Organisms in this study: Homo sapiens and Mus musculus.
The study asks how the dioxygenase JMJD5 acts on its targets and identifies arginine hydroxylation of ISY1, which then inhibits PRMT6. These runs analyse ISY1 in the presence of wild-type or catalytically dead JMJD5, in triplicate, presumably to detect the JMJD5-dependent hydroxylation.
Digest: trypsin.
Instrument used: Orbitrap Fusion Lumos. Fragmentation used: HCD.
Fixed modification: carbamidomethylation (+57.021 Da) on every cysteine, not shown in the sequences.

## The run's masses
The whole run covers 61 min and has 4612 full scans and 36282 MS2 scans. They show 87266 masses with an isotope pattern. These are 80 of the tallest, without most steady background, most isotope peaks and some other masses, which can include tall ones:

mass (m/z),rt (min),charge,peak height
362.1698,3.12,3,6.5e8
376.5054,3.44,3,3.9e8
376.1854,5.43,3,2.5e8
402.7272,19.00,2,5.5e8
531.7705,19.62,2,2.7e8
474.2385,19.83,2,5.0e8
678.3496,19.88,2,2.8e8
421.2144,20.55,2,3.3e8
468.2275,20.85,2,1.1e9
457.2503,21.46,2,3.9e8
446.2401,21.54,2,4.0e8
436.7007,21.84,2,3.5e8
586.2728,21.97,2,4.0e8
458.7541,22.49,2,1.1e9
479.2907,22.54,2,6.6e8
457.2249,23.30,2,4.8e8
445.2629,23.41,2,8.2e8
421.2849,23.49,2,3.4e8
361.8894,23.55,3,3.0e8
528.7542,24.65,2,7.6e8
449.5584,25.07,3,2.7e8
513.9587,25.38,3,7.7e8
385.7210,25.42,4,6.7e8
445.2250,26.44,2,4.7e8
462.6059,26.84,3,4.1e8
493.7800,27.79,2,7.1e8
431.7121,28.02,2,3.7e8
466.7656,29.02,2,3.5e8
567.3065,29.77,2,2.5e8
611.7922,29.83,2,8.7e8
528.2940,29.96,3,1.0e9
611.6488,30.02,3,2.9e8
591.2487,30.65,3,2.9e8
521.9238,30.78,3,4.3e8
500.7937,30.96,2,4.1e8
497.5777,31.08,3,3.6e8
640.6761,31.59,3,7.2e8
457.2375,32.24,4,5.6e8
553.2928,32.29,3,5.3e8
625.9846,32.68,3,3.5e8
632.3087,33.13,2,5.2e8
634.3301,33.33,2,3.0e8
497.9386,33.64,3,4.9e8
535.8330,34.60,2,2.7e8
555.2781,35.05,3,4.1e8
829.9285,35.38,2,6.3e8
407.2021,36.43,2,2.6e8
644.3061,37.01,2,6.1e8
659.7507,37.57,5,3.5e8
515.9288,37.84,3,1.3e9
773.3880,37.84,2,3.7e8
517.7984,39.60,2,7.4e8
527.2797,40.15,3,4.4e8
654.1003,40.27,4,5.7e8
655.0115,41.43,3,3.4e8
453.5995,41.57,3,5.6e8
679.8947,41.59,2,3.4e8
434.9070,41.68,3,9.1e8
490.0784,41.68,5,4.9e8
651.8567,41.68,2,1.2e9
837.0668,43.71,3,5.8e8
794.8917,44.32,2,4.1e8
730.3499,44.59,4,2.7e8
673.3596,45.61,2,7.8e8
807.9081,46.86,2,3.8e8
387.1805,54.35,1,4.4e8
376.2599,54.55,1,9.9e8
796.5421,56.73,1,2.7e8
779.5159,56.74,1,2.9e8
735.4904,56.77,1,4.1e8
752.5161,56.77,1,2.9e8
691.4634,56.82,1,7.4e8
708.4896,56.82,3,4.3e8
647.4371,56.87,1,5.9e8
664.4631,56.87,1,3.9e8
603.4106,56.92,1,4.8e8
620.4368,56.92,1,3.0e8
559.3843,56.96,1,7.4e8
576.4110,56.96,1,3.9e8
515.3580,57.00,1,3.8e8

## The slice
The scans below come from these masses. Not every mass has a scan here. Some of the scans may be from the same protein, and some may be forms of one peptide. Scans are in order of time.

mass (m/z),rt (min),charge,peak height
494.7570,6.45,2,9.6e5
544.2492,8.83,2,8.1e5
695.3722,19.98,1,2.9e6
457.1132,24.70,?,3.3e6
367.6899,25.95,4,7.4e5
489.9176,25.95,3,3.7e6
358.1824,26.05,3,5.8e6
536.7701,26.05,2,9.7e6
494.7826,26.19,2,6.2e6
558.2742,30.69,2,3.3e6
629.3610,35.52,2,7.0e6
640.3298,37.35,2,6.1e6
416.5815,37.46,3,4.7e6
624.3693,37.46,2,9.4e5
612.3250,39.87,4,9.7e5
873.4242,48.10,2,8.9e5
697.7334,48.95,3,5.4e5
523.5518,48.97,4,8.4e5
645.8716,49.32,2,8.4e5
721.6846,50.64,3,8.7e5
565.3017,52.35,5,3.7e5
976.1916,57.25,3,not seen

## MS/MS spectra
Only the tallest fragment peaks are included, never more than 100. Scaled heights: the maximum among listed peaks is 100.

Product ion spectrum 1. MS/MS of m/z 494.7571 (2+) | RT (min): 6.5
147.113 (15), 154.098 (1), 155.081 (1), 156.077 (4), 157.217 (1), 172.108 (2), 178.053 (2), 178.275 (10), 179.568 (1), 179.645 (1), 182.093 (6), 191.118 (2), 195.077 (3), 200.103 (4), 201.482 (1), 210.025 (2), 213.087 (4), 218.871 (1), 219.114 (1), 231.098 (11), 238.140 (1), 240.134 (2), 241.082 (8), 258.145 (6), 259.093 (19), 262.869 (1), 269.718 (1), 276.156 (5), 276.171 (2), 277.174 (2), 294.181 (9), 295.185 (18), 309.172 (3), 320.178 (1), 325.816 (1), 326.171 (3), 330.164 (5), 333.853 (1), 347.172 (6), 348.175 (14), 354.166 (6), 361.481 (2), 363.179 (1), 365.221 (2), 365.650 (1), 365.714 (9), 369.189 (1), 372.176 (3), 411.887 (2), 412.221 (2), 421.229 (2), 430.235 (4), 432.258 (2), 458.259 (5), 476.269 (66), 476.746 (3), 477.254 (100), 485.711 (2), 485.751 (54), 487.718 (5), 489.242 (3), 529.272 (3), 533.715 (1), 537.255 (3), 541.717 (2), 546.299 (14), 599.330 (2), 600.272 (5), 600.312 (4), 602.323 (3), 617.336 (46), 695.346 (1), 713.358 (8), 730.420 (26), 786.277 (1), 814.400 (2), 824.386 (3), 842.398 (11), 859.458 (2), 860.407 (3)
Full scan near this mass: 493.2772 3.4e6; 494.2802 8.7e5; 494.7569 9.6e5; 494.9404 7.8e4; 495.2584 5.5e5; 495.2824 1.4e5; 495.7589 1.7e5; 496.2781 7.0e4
Sequence: EEIANREK, very strong, 99%
Protein: Zinc finger C3H1 domain-containing protein (ZFC3H1, O60293)
Peak assignments: 147.113 y1, 231.098 a2, 241.082 b2-H2O, 258.145 y2-H2O, 259.093 b2, 276.156 y2, 309.172 y5(2+), 348.175 b6-H2O(2+), 354.166 b3-H2O, 365.714 y6(2+), 372.176 b3, 421.229 y7-H2O(2+), 430.235 y7(2+), 432.258 y3, 485.751 p-H2O(2+), 529.272 y4-NH3, 546.299 y4, 599.330 y5-H2O, 600.312 y5-NH3, 617.336 y5, 695.346 b6-H2O, 713.358 b6, 730.420 y6, 824.386 b7-H2O, 842.398 b7, 859.458 y7

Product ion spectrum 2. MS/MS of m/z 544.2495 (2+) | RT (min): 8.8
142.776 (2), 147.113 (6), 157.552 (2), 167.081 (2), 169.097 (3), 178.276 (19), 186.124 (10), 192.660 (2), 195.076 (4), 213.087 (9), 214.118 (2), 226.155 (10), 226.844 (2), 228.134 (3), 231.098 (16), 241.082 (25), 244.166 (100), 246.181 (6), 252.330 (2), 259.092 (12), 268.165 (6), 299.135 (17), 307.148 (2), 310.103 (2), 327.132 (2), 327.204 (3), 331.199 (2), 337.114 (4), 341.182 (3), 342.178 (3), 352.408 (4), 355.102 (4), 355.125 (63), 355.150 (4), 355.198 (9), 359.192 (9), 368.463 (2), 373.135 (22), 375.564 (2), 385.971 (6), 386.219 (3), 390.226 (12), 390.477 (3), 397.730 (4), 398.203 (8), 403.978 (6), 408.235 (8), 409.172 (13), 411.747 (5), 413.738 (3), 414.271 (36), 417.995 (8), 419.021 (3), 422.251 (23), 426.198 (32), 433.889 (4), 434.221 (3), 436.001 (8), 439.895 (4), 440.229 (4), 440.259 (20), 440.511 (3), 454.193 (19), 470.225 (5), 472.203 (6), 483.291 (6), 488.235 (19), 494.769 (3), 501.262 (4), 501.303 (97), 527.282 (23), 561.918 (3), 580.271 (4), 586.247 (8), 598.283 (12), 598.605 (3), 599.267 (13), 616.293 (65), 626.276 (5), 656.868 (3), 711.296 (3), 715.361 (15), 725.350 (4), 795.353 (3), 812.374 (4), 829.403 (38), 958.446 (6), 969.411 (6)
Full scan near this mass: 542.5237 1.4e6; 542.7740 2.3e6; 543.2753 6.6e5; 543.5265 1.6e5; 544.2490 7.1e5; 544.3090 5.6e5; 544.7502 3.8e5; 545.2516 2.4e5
Sequence: EENVQEDPK, very strong, 99%
Protein: Zinc finger C3H1 domain-containing protein (ZFC3H1, O60293)
Peak assignments: 147.113 y1, 186.124 int. NV-CO, 213.087 int. DP, 214.118 int. NV, 226.155 y2-H2O, 228.134 int. VQ, 231.098 a2, 241.082 b2-H2O, 244.166 y2, 259.092 b2, 341.182 y3-H2O, 342.178 int. NVQ, 355.125 b3-H2O, 359.192 y3, 373.135 b3, 454.193 b4-H2O, 470.225 y4-H2O, 472.203 b4, 488.235 y4, 598.283 y5-H2O, 599.267 y5-NH3, 616.293 y5, 711.296 b6-H2O, 715.361 y6, 812.374 y7-NH3, 829.403 y7, 958.446 y8

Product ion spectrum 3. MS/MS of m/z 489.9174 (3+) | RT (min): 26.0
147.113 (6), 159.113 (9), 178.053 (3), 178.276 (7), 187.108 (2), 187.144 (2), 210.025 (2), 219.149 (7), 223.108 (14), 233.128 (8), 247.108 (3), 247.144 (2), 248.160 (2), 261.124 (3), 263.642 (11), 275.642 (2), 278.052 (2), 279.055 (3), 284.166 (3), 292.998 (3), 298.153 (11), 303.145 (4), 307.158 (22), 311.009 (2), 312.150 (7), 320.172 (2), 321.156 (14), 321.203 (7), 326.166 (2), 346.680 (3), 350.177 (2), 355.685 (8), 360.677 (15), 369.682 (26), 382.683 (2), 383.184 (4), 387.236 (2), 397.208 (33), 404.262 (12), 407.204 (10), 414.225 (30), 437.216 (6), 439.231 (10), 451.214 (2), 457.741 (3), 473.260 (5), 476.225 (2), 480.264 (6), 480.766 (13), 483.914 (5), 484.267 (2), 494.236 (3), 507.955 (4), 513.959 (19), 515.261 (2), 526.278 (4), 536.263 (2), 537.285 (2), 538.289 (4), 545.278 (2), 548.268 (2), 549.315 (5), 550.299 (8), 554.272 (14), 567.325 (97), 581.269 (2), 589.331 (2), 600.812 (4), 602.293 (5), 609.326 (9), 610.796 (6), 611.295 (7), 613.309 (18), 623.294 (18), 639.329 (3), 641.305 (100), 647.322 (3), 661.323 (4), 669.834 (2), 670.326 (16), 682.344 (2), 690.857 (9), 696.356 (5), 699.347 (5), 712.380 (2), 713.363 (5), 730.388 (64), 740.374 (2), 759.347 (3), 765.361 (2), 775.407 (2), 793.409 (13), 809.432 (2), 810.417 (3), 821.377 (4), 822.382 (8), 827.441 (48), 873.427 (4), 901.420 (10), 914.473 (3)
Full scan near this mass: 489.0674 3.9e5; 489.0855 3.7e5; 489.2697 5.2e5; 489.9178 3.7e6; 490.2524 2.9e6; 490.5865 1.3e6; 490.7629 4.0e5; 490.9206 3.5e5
Sequence: SYRFSPYYRTK, very strong, 99%
Protein: Zinc finger C3H1 domain-containing protein (ZFC3H1, O60293)
Peak assignments: 147.113 y1, 223.108 a2, 233.128 int. PY-CO, 248.160 y2, 261.124 int. PY, 284.166 y4(2+), 312.150 b5-H2O(2+), 320.172 int. YR, 321.156 b5(2+), 360.677 b6-H2O(2+), 369.682 b6(2+), 387.236 y3-NH3, 404.262 y3, 407.204 b3, 414.225 y6(2+), 451.214 b7(2+), 457.741 y7(2+), 483.914 p-H2O(3+), 526.278 a4, 536.263 b4-H2O, 549.315 y4-H2O, 550.299 y4-NH3, 554.272 b4, 567.325 y4, 600.812 y9-NH3(2+), 609.326 y9(2+), 610.796 b9(2+), 611.295 b9(2+)+i, 613.309 a5, 623.294 b5-H2O, 641.305 b5, 661.323 b10(2+), 682.344 y10-NH3(2+), 690.857 y10(2+), 712.380 y5-H2O, 713.363 y5-NH3, 730.388 y5, 809.432 y6-H2O, 810.417 y6-NH3, 827.441 y6, 873.427 a7, 901.420 b7, 914.473 y7

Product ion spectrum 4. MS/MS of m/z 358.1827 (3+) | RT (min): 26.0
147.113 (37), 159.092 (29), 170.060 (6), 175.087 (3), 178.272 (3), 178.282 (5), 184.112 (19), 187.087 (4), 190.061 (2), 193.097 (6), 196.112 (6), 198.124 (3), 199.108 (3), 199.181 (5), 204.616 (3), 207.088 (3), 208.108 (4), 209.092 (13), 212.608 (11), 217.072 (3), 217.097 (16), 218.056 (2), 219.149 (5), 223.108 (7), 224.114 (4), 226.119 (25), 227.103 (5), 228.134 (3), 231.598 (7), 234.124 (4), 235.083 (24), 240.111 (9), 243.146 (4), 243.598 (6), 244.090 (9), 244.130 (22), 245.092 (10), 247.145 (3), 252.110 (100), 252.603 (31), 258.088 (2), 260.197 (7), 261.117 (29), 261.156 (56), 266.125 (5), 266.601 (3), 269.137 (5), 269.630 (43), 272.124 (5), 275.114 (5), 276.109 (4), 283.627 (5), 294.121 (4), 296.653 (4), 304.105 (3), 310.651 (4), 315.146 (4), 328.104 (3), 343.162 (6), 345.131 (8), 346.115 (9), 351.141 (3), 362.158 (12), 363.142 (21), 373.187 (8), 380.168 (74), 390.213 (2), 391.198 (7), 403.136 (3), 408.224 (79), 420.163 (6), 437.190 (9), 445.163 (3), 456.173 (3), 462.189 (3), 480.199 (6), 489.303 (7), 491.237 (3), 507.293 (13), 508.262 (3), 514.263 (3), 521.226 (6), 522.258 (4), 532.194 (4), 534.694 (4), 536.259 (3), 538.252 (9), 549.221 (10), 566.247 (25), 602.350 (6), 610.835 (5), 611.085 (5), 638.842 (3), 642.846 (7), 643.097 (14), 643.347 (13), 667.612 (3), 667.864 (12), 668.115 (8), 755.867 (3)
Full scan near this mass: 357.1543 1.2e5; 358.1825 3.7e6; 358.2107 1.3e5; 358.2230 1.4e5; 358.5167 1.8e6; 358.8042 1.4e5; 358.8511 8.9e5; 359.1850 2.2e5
Sequence: NHQWVFNK, very strong, 99%
Protein: DNA repair and recombination protein RAD54B (RAD54B, Q9Y620)
Peak assignments: 147.113 y1, 159.092 immonium W, 204.616 y3(2+), 219.149 int. VF-CO, 224.114 a2, 235.083 b2-NH3, 243.146 y2-H2O, 244.130 y2-NH3, 247.145 int. VF, 252.110 b2, 261.156 y2, 266.125 int. HQ, 275.114 b4-NH3(2+), 283.627 b4(2+), 315.146 int. QW, 362.158 b3-H2O, 363.142 b3-NH3, 380.168 b3, 390.213 y3-H2O, 391.198 y3-NH3, 408.224 y3, 507.293 y4, 538.252 a4, 549.221 b4-NH3, 566.247 b4

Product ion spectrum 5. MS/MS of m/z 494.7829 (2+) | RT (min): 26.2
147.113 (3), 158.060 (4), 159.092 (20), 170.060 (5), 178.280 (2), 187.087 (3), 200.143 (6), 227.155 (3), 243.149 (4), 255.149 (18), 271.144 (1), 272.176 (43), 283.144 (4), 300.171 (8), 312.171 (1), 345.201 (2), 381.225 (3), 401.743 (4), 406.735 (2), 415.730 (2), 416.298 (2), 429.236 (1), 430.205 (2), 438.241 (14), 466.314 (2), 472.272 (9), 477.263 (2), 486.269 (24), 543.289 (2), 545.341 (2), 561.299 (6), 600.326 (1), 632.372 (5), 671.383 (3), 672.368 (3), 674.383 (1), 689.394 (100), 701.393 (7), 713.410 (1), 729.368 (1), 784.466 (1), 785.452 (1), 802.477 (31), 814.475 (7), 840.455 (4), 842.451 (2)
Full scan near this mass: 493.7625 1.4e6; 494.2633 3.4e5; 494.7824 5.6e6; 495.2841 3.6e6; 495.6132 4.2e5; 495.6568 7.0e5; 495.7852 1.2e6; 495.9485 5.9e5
Sequence: WLGSERIK, very strong, 99%
Protein: DNA repair and recombination protein RAD54B (RAD54B, Q9Y620)
Peak assignments: 147.113 y1, 159.092 immonium W, 272.176 a2, 300.171 b2, 345.201 y6(2+), 401.743 y7(2+), 416.298 y3, 430.205 int. GSER, 486.269 p-NH3(2+), 545.341 y4, 632.372 y5, 671.383 y6-H2O, 672.368 y6-NH3, 689.394 y6, 729.368 b6, 784.466 y7-H2O, 785.452 y7-NH3, 802.477 y7, 842.451 b7

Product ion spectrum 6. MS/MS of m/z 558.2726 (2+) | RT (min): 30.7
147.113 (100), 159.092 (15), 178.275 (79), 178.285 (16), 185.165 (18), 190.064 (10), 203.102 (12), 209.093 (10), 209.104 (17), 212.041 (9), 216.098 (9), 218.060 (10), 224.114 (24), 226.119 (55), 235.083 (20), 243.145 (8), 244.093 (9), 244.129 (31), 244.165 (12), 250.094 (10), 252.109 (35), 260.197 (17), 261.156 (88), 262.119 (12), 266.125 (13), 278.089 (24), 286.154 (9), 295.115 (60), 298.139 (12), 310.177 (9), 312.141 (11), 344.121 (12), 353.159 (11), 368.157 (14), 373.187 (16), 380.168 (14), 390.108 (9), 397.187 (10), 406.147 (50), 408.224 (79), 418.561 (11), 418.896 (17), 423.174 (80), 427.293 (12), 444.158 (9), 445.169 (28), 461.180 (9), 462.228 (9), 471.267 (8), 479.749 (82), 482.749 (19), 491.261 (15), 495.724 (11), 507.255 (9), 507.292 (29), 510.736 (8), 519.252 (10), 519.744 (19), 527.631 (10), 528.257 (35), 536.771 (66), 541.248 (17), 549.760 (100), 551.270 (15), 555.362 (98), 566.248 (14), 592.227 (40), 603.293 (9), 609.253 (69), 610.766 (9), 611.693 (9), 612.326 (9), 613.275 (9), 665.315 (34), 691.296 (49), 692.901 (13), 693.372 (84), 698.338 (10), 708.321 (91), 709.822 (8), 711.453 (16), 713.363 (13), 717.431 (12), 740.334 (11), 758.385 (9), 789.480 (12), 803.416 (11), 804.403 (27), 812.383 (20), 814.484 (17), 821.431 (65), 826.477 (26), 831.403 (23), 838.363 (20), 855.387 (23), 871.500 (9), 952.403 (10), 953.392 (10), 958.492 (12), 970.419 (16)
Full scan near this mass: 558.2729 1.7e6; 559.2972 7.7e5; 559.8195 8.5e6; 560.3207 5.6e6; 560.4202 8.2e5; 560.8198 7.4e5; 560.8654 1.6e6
Against scan 4, this peptide measures about 43.00 Da heavier. Shared peaks include that scan's y1, y2, y3 and y4. Moved by the same mass: scan 4's b2 to 295.115, b3 to 423.174, b4 to 609.253.
Sequence: [Carbamyl]-NHQWVFNK, strong, 85%
Protein: DNA repair and recombination protein RAD54B (RAD54B, Q9Y620)
Peak assignments: 147.113 y1, 159.092 immonium W, 243.145 y2-H2O, 244.129 y2-NH3, 261.156 y2, 262.119 int. FN, 266.125 int. HQ, 278.089 b2-NH3, 286.154 int. WV, 295.115 b2, 406.147 b3-NH3, 408.224 y3, 423.174 b3, 479.749 y7(2+), 507.292 y4, 549.760 p-NH3(2+), 551.270 int. HQWV, 592.227 b4-NH3, 609.253 b4, 691.296 b5-NH3, 693.372 y5, 708.321 b5, 804.403 y6-NH3, 821.431 y6, 838.363 b6-NH3, 855.387 b6, 952.403 b7-NH3, 958.492 y7

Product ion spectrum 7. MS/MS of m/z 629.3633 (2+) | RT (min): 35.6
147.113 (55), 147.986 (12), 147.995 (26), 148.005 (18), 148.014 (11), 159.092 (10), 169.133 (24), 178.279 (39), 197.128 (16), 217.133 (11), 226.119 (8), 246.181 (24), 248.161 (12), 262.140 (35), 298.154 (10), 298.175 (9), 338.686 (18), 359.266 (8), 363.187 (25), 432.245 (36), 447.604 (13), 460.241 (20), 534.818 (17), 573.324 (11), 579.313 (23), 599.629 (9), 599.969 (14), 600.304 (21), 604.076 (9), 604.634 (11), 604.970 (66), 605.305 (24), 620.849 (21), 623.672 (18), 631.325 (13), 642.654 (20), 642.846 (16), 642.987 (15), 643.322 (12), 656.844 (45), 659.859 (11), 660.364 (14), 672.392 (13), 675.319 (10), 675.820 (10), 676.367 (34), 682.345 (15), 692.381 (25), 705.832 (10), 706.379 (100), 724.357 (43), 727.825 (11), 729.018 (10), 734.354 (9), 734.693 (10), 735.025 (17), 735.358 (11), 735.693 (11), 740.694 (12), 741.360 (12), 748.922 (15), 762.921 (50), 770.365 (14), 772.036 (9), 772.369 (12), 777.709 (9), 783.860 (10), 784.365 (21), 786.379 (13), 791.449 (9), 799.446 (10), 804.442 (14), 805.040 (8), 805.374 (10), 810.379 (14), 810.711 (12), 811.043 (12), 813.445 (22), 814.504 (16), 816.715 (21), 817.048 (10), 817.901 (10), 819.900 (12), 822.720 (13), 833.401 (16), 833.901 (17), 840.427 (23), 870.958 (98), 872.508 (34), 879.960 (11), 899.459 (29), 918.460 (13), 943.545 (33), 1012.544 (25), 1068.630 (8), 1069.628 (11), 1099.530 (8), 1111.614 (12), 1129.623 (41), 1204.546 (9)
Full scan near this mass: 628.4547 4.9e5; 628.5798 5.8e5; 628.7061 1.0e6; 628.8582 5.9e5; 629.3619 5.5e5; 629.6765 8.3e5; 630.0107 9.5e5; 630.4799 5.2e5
Sequence: KWEGDAVLIVK, very strong, 99%
Protein: DNA repair and recombination protein RAD54B (RAD54B, Q9Y620)
Peak assignments: 147.113 y1, 159.092 immonium W, 246.181 y2, 298.154 b2-NH3, 359.266 y3, 620.849 p-NH3(2+), 786.379 b7, 814.504 y8, 899.459 b8, 943.545 y9, 1012.544 b9, 1111.614 b10, 1129.623 y10

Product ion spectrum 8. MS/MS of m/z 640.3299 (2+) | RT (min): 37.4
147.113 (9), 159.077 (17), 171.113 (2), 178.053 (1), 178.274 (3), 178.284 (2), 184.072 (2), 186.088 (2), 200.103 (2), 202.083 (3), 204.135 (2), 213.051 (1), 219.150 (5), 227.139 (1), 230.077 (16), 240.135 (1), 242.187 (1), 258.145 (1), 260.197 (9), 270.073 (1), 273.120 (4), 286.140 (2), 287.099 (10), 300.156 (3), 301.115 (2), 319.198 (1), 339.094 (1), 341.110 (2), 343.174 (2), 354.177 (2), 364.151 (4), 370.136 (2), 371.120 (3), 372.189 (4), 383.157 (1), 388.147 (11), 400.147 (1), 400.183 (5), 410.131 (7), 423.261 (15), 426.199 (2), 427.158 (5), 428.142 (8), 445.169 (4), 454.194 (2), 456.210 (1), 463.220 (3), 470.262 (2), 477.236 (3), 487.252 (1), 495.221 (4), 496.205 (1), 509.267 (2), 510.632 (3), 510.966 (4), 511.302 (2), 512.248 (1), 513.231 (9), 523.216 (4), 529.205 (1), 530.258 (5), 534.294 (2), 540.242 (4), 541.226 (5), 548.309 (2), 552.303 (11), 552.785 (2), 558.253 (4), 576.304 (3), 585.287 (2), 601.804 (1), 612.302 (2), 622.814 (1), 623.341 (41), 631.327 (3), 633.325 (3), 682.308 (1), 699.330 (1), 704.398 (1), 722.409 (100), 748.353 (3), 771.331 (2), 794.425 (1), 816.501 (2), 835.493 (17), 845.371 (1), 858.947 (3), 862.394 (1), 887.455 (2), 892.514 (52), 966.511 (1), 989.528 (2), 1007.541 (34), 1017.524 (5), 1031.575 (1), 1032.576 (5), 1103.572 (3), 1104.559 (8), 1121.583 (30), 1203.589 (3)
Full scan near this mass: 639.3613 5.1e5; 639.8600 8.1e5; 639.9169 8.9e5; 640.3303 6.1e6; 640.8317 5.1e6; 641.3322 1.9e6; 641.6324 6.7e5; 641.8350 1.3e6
Sequence: SANDGIVAEYLK, very strong, 99%
Protein: Zinc finger C3H1 domain-containing protein (ZFC3H1, O60293)
Peak assignments: 147.113 y1, 159.077 b2, 171.113 int. GI, 186.088 int. AN, 202.083 int. ND-CO, 230.077 int. ND, 242.187 y2-H2O, 260.197 y2, 273.120 b3, 286.140 int. DGI, 287.099 int. NDG, 300.156 int. VAE, 301.115 int. AND, 364.151 int. AEY, 370.136 b4-H2O, 371.120 b4-NH3, 388.147 b4, 400.183 int. NDGI, 423.261 y3, 427.158 b5-H2O, 428.142 b5-NH3, 445.169 b5, 463.220 int. VAEY, 477.236 int. AEYL, 530.258 a6, 534.294 y4-H2O, 540.242 b6-H2O, 541.226 b6-NH3, 552.303 y4, 552.785 y10-NH3(2+), 558.253 b6, 623.341 y5, 631.327 p-H2O(2+), 704.398 y6-H2O, 722.409 y6, 835.493 y7, 892.514 y8, 989.528 y9-H2O, 1007.541 y9, 1103.572 y10-H2O, 1104.559 y10-NH3, 1121.583 y10

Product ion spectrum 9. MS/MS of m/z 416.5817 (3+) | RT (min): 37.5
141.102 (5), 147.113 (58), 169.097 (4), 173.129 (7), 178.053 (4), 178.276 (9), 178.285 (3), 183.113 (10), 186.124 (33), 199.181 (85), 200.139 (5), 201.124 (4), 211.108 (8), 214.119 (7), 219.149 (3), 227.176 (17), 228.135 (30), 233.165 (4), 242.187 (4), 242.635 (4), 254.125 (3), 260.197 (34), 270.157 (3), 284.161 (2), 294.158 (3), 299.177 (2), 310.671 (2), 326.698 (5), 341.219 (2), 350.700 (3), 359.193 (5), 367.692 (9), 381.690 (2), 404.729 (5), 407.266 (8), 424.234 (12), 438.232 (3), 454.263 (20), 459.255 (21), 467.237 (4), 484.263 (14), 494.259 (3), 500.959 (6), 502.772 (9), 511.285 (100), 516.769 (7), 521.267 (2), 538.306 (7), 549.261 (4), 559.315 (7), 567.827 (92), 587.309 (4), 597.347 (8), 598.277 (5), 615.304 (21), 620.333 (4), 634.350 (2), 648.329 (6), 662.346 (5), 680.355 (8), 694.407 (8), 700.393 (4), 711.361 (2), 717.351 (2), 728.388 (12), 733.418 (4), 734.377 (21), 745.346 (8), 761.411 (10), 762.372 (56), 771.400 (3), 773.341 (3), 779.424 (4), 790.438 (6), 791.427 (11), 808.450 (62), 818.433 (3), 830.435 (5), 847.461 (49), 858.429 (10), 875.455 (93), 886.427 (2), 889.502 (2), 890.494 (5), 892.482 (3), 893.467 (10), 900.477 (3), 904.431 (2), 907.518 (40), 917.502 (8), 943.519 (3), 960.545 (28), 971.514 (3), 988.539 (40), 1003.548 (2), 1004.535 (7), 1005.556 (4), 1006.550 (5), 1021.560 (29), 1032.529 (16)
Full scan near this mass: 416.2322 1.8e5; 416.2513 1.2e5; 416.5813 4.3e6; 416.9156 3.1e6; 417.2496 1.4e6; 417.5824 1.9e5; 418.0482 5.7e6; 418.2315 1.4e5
Sequence: ILNVNRMFLK, very strong, 99%
Protein: Zinc finger C3H1 domain-containing protein (ZFC3H1, O60293)
Peak assignments: 147.113 y1, 186.124 int. NV-CO, 199.181 a2, 200.139 int. LN-CO, 214.119 int. NV, 227.176 b2, 228.135 int. LN, 242.187 y2-H2O, 260.197 y2, 341.219 b3, 404.729 y6(2+), 407.266 y3, 454.263 y7(2+), 484.263 int. NVNR, 502.772 y8-NH3(2+), 511.285 y8(2+), 538.306 y4, 549.261 int. NRMF, 559.315 y9-NH3(2+), 567.827 y9(2+), 694.407 y5, 791.427 y6-NH3, 808.450 y6, 890.494 y7-NH3, 907.518 y7, 960.545 a8, 971.514 b8-NH3, 988.539 b8, 1004.535 y8-NH3, 1021.560 y8

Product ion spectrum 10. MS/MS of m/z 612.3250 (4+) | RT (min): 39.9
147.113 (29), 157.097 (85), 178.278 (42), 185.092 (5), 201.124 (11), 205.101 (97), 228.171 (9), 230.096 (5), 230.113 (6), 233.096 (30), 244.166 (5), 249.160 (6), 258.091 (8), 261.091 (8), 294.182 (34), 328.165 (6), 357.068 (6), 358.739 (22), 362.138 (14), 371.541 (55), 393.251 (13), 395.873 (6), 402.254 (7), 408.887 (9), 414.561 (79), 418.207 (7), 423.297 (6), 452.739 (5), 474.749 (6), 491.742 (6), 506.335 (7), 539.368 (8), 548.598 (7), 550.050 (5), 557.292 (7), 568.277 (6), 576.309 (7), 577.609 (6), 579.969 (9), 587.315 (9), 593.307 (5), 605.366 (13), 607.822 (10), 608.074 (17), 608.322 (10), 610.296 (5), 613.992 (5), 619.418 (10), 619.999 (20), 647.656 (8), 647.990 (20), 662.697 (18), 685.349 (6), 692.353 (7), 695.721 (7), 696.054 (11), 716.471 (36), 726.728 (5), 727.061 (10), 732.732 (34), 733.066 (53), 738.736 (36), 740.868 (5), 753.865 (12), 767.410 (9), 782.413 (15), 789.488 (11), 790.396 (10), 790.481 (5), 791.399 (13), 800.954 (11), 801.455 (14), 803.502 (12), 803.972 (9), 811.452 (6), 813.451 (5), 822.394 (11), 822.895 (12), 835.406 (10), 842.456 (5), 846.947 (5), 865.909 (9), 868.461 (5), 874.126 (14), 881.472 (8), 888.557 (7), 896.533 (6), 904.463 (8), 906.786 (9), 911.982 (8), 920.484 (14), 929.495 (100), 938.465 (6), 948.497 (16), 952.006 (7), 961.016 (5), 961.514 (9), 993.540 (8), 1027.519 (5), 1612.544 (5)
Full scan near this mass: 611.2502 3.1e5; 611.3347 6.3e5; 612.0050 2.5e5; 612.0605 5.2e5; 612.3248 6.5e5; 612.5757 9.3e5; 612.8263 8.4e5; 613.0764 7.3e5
Sequence: TMEVKPCPFRPYHSPLLVFK, very strong, 99%
Protein: Zinc finger C3H1 domain-containing protein (ZFC3H1, O60293)
Peak assignments: 147.113 y1, 157.097 int. SP-CO, 185.092 int. SP, 205.101 a2, 228.171 int. VK, 230.096 int. PC-CO, 233.096 b2, 258.091 int. PC, 261.091 int. ME, 294.182 y2, 358.739 y6(2+), 362.138 b3, 393.251 y3, 402.254 y7(2+), 423.297 int. PLLV, 506.335 y4, 548.598 b13(3+), 577.609 b14(3+), 607.822 p-H2O(4+), 608.074 p-NH3(4+), 608.322 p-NH3(4+)+i, 619.418 y5, 619.999 y15(3+), 647.656 b16(3+), 662.697 y16(3+), 685.349 b17(3+), 695.721 y17(3+), 696.054 y17(3+)+i, 716.471 y6, 738.736 y18(3+), 753.865 b12(2+), 782.413 y19(3+), 800.954 y13(2+), 801.455 y13(2+)+i, 803.502 y7, 822.394 b13(2+), 822.895 b13(2+)+i, 865.909 b14(2+), 920.484 y15-H2O(2+), 929.495 y15(2+), 993.540 y16(2+), 1027.519 b17(2+)

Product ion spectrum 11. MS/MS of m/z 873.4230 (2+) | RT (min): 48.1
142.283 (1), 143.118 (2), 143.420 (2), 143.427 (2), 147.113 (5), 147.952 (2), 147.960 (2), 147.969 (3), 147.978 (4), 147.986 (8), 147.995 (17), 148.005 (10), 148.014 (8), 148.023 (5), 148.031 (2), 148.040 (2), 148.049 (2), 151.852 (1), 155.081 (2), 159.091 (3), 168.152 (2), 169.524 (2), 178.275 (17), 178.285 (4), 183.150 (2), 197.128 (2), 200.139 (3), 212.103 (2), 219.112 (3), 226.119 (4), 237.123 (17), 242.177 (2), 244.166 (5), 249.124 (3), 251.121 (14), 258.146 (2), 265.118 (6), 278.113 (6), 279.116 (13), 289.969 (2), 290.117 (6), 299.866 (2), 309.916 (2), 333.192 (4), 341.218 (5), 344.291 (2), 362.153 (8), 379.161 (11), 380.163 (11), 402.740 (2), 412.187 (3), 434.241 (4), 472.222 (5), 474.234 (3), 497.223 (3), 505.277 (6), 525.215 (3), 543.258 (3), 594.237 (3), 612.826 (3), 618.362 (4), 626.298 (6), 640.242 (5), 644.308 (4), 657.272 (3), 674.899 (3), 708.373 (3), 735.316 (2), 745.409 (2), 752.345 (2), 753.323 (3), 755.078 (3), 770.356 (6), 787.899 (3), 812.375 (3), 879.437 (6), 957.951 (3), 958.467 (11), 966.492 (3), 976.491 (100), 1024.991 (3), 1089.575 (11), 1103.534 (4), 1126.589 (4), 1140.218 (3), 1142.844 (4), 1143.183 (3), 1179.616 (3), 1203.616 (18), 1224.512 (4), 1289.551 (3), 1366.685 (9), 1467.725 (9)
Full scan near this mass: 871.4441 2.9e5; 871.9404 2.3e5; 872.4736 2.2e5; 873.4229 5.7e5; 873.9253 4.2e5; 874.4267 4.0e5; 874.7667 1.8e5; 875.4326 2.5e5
Sequence: MFTYNIPTCLATWK, very strong, 99%
Protein: Zinc finger C3H1 domain-containing protein (ZFC3H1, O60293)
Peak assignments: 147.113 y1, 159.091 immonium W, 237.123 int. TY-CO, 249.124 int. FT, 251.121 a2, 265.118 int. TY, 278.113 int. YN, 279.116 b2, 333.192 y2, 362.153 b3-H2O, 379.161 int. TYN, 380.163 b3, 412.187 int. FTY, 434.241 y3, 472.222 int. IPTC, 505.277 y4, 525.215 b4-H2O, 543.258 int. PTCLA, 618.362 y5, 640.242 b5-NH3, 644.308 int. PTCLAT, 657.272 b5, 752.345 b6-H2O, 753.323 b6-NH3, 770.356 b6, 879.437 y7, 976.491 y8, 1089.575 y9, 1203.616 y10, 1366.685 y11, 1467.725 y12

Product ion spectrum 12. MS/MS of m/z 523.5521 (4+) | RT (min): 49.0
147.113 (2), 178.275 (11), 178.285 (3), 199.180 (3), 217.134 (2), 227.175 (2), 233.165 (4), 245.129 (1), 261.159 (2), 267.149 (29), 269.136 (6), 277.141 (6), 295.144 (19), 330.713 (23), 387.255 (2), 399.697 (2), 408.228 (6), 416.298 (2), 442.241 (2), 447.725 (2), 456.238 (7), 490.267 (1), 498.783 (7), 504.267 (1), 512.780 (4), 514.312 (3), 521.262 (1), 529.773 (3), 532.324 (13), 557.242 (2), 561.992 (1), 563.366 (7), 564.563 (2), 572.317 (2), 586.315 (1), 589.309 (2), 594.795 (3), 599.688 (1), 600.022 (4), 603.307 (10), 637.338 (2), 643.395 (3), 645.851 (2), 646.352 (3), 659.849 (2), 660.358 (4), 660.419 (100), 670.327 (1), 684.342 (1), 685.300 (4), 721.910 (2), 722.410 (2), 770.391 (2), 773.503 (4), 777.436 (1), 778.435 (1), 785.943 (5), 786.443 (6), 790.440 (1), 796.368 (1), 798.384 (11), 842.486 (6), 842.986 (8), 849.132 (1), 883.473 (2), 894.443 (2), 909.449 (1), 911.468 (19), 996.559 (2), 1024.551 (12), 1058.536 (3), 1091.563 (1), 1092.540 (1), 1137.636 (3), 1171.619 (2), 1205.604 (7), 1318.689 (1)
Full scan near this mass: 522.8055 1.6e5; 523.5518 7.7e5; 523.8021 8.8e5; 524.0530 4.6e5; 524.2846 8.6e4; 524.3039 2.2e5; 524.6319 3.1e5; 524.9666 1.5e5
Sequence: FFILQNRGDNLLPFLRK, very strong, 99%
Protein: Zinc finger C3H1 domain-containing protein (ZFC3H1, O60293)
Peak assignments: 147.113 y1, 199.180 int. IL-CO, 217.134 int. PF-CO, 227.175 int. IL, 233.165 int. FI-CO, 245.129 int. PF, 261.159 int. FI, 267.149 a2, 295.144 b2, 330.713 y5(2+), 387.255 y6(2+), 408.228 b3, 416.298 y3, 514.312 int. PFLR, 561.992 y14(3+), 563.366 y4, 594.795 b10-NH3(2+), 599.688 y15(3+), 603.307 b10(2+), 643.395 y5-NH3, 659.849 b11(2+), 660.419 y5, 721.910 y12(2+), 722.410 y12(2+)+i, 773.503 y6, 777.436 y13-NH3(2+), 785.943 y13(2+), 786.443 y13(2+)+i, 842.486 y14(2+), 842.986 y14(2+)+i, 1091.563 b9, 1205.604 b10, 1318.689 b11

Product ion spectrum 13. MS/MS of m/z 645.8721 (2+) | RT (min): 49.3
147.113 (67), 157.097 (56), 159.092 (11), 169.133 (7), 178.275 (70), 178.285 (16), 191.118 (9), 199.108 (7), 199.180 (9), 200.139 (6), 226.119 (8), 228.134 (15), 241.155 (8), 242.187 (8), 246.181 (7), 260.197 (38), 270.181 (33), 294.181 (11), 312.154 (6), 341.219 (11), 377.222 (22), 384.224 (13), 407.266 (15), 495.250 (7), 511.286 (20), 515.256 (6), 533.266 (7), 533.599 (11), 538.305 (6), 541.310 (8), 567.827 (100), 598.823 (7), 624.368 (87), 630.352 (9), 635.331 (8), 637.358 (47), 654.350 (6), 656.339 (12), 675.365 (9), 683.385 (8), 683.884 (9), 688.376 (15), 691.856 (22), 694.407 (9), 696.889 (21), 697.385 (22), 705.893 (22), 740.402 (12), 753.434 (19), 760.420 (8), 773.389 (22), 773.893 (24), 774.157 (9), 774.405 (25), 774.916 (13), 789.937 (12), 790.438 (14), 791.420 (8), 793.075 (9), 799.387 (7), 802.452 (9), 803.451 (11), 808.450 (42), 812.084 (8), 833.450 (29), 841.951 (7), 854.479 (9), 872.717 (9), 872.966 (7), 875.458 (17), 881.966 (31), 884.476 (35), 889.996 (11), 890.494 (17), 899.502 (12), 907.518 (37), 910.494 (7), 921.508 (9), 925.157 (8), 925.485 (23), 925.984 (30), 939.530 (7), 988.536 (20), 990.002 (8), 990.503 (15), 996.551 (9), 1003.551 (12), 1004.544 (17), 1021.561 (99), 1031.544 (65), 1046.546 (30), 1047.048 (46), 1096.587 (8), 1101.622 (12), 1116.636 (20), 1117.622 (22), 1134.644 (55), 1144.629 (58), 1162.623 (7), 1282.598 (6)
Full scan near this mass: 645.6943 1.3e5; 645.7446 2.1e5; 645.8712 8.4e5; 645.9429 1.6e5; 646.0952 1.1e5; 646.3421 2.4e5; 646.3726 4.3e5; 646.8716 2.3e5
Compared with scan 9, the neutral mass is about 43.01 Da heavier. The peaks in common include scan 9's y3, y4, y5, y6, y7, y8, y8(2+) and y9(2+). Shifted by that mass: that scan's b2 to 270.181, b3 to 384.224, b8 to 1031.544.
Sequence: [Carbamyl]-ILNVNRMFLK, strong, 90%
Protein: Zinc finger C3H1 domain-containing protein (ZFC3H1, O60293)
Peak assignments: 147.113 y1, 157.097 b1, 200.139 int. LN-CO, 228.134 int. LN, 242.187 a2, 260.197 y2, 270.181 b2, 377.222 b6(2+), 384.224 b3, 407.266 y3, 511.286 y8(2+), 538.305 y4, 567.827 y9(2+), 637.358 p-NH3(2+), 694.407 y5, 753.434 b6, 791.420 y6-NH3, 808.450 y6, 884.476 b7, 890.494 y7-NH3, 907.518 y7, 1003.551 a8, 1004.544 y8-NH3, 1021.561 y8, 1031.544 b8, 1116.636 a9, 1117.622 y9-NH3, 1134.644 y9, 1144.629 b9

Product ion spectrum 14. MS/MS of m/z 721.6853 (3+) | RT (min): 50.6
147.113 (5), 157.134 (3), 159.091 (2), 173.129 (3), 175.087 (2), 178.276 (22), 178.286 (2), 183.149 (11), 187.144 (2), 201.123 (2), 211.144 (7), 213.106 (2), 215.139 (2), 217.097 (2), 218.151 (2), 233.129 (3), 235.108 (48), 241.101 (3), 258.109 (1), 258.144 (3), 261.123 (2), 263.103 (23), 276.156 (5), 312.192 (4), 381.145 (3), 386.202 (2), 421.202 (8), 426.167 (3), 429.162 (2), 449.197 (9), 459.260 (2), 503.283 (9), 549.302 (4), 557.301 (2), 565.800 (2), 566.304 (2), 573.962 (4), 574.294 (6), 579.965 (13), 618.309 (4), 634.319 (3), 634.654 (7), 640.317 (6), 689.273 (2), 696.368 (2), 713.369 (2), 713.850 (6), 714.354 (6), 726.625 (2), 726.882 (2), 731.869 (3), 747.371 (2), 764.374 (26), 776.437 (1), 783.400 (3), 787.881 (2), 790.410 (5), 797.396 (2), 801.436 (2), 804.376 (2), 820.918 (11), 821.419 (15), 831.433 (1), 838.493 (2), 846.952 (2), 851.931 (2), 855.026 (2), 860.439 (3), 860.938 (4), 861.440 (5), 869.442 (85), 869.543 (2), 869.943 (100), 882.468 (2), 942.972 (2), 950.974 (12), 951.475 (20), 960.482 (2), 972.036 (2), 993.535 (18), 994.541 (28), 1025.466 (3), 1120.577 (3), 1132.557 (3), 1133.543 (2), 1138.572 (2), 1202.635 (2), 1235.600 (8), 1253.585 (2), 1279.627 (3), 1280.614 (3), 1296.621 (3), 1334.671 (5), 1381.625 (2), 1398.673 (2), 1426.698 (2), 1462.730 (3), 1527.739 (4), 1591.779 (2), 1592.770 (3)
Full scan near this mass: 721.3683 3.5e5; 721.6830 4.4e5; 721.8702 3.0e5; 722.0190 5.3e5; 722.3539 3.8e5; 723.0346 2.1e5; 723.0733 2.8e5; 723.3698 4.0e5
Sequence: DFYPLTFFTARGEDVQEK, very strong, 99%
Protein: Probable helicase with zinc finger domain (HELZ, P42694)
Peak assignments: 147.113 y1, 235.108 a2, 258.144 y2-H2O, 263.103 b2, 276.156 y2, 312.192 int. PLT, 386.202 y3-H2O, 426.167 b3, 459.260 int. PLTF, 503.283 y4, 579.965 y15(3+), 618.309 y5, 634.319 y16(3+), 634.654 y16(3+)+i, 640.317 y11(2+), 713.850 y12(2+), 714.354 y12(2+)+i, 764.374 y13(2+), 804.376 y7, 820.918 y14(2+), 821.419 y14(2+)+i, 860.439 y15-H2O(2+), 860.938 y15-NH3(2+), 861.440 y15-NH3(2+)+i, 869.442 y15(2+), 869.943 y15(2+)+i, 950.974 y16(2+), 951.475 y16(2+)+i, 960.482 y8, 1279.627 y11, 1398.673 b12-H2O, 1426.698 y12, 1527.739 y13

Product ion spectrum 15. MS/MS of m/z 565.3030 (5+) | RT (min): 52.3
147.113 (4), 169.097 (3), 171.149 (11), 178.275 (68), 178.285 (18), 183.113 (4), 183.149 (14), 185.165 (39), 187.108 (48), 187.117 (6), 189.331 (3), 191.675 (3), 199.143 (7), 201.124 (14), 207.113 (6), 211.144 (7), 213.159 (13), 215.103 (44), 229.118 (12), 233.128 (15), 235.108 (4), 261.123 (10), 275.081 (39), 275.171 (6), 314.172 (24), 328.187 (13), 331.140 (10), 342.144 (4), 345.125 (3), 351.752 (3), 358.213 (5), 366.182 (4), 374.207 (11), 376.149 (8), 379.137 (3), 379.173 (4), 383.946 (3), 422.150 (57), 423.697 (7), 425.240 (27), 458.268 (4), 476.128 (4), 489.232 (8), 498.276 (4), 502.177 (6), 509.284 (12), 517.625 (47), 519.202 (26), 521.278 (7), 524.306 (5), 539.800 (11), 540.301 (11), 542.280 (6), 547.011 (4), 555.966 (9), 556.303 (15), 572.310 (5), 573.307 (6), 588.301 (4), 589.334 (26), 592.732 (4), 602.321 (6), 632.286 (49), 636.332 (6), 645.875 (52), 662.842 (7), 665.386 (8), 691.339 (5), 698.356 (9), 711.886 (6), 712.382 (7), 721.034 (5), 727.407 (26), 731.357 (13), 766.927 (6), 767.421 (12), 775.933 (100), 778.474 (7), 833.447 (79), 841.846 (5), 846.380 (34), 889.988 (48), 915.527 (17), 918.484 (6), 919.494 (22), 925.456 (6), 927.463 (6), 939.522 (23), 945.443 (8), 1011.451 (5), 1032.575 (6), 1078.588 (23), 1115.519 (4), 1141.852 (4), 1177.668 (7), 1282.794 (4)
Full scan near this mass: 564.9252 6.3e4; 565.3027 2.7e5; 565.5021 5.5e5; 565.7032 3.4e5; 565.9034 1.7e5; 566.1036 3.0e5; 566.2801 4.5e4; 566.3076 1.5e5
Sequence: NCFPLVDVVIDPYLVYHLRPHQK, very strong, 99%
Protein: DNA repair and recombination protein RAD54B (RAD54B, Q9Y620)
Peak assignments: 147.113 y1, 171.149 int. VV-CO, 183.149 int. PL-CO, 185.165 int. LV-CO, 187.108 int. VD-CO, 199.143 int. VV, 201.124 int. ID-CO, 211.144 int. PL, 213.159 int. LV, 215.103 int. VD, 229.118 int. ID, 233.128 int. PY-CO, 261.123 int. PY, 275.081 b2, 275.171 y2, 314.172 int. VDV, 328.187 int. LVD, 358.213 int. FPL, 374.207 int. PYL, 376.149 int. DPY, 422.150 b3, 425.240 int. PLVD, 458.268 y7(2+), 489.232 int. IDPY, 502.177 b4-NH3, 509.284 y4, 517.625 y12(3+), 519.202 b4, 524.306 int. PLVDV, 539.800 y8(2+), 540.301 y8(2+)+i, 555.966 y13(3+), 556.303 y13(3+)+i, 589.334 y9(2+), 632.286 b5, 645.875 y10(2+), 665.386 y5, 727.407 y11(2+), 731.357 b6, 767.421 y12-NH3(2+), 775.933 y12(2+), 778.474 y6, 833.447 y13(2+), 846.380 b7, 889.988 y14(2+), 915.527 y7, 939.522 y15(2+), 945.443 b8, 1078.588 y8, 1177.668 y9

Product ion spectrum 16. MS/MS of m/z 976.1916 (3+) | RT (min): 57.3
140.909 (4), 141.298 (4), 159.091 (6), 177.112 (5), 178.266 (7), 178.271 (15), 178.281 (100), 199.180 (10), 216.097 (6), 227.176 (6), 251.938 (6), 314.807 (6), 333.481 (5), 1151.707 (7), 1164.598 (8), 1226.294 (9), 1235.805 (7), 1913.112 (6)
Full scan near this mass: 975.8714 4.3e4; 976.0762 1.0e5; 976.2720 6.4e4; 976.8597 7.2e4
Sequence: not identified

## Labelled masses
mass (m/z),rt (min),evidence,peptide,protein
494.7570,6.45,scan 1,EEIANREK,ZFC3H1
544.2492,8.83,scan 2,EENVQEDPK,ZFC3H1
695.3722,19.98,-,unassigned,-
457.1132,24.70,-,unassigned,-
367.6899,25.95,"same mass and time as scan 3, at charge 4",SYRFSPYYRTK,ZFC3H1
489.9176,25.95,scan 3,SYRFSPYYRTK,ZFC3H1
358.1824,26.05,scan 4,NHQWVFNK,RAD54B
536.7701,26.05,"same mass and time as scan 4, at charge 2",NHQWVFNK,RAD54B
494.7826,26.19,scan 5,WLGSERIK,RAD54B
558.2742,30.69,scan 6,[Carbamyl]-NHQWVFNK,RAD54B
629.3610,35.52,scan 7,KWEGDAVLIVK,RAD54B
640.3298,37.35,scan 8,SANDGIVAEYLK,ZFC3H1
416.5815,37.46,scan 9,ILNVNRMFLK,ZFC3H1
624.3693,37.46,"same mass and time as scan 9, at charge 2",ILNVNRMFLK,ZFC3H1
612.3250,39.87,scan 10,TMEVKPCPFRPYHSPLLVFK,ZFC3H1
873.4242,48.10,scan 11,MFTYNIPTCLATWK,ZFC3H1
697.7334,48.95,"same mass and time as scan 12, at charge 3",FFILQNRGDNLLPFLRK,ZFC3H1
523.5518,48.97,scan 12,FFILQNRGDNLLPFLRK,ZFC3H1
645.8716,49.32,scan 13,[Carbamyl]-ILNVNRMFLK,ZFC3H1
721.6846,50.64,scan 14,DFYPLTFFTARGEDVQEK,HELZ
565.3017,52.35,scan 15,NCFPLVDVVIDPYLVYHLRPHQK,RAD54B
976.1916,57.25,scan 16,unassigned,-

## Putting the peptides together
- Scans 1, 2, 3, 8, 9, 10, 11, 12 and 13: 8 peptides of Zinc finger C3H1 domain-containing protein (ZFC3H1, O60293). These scans cover residues 254-262, 783-790, 881-890, 1135-1165, 1507-1518, 1679-1695 and 1896-1909 of its 1989 residues.
- Scans 4, 5, 6, 7 and 15: 4 peptides of DNA repair and recombination protein RAD54B (RAD54B, Q9Y620). These scans cover residues 140-150, 271-301 and 377-384 of its 910 residues.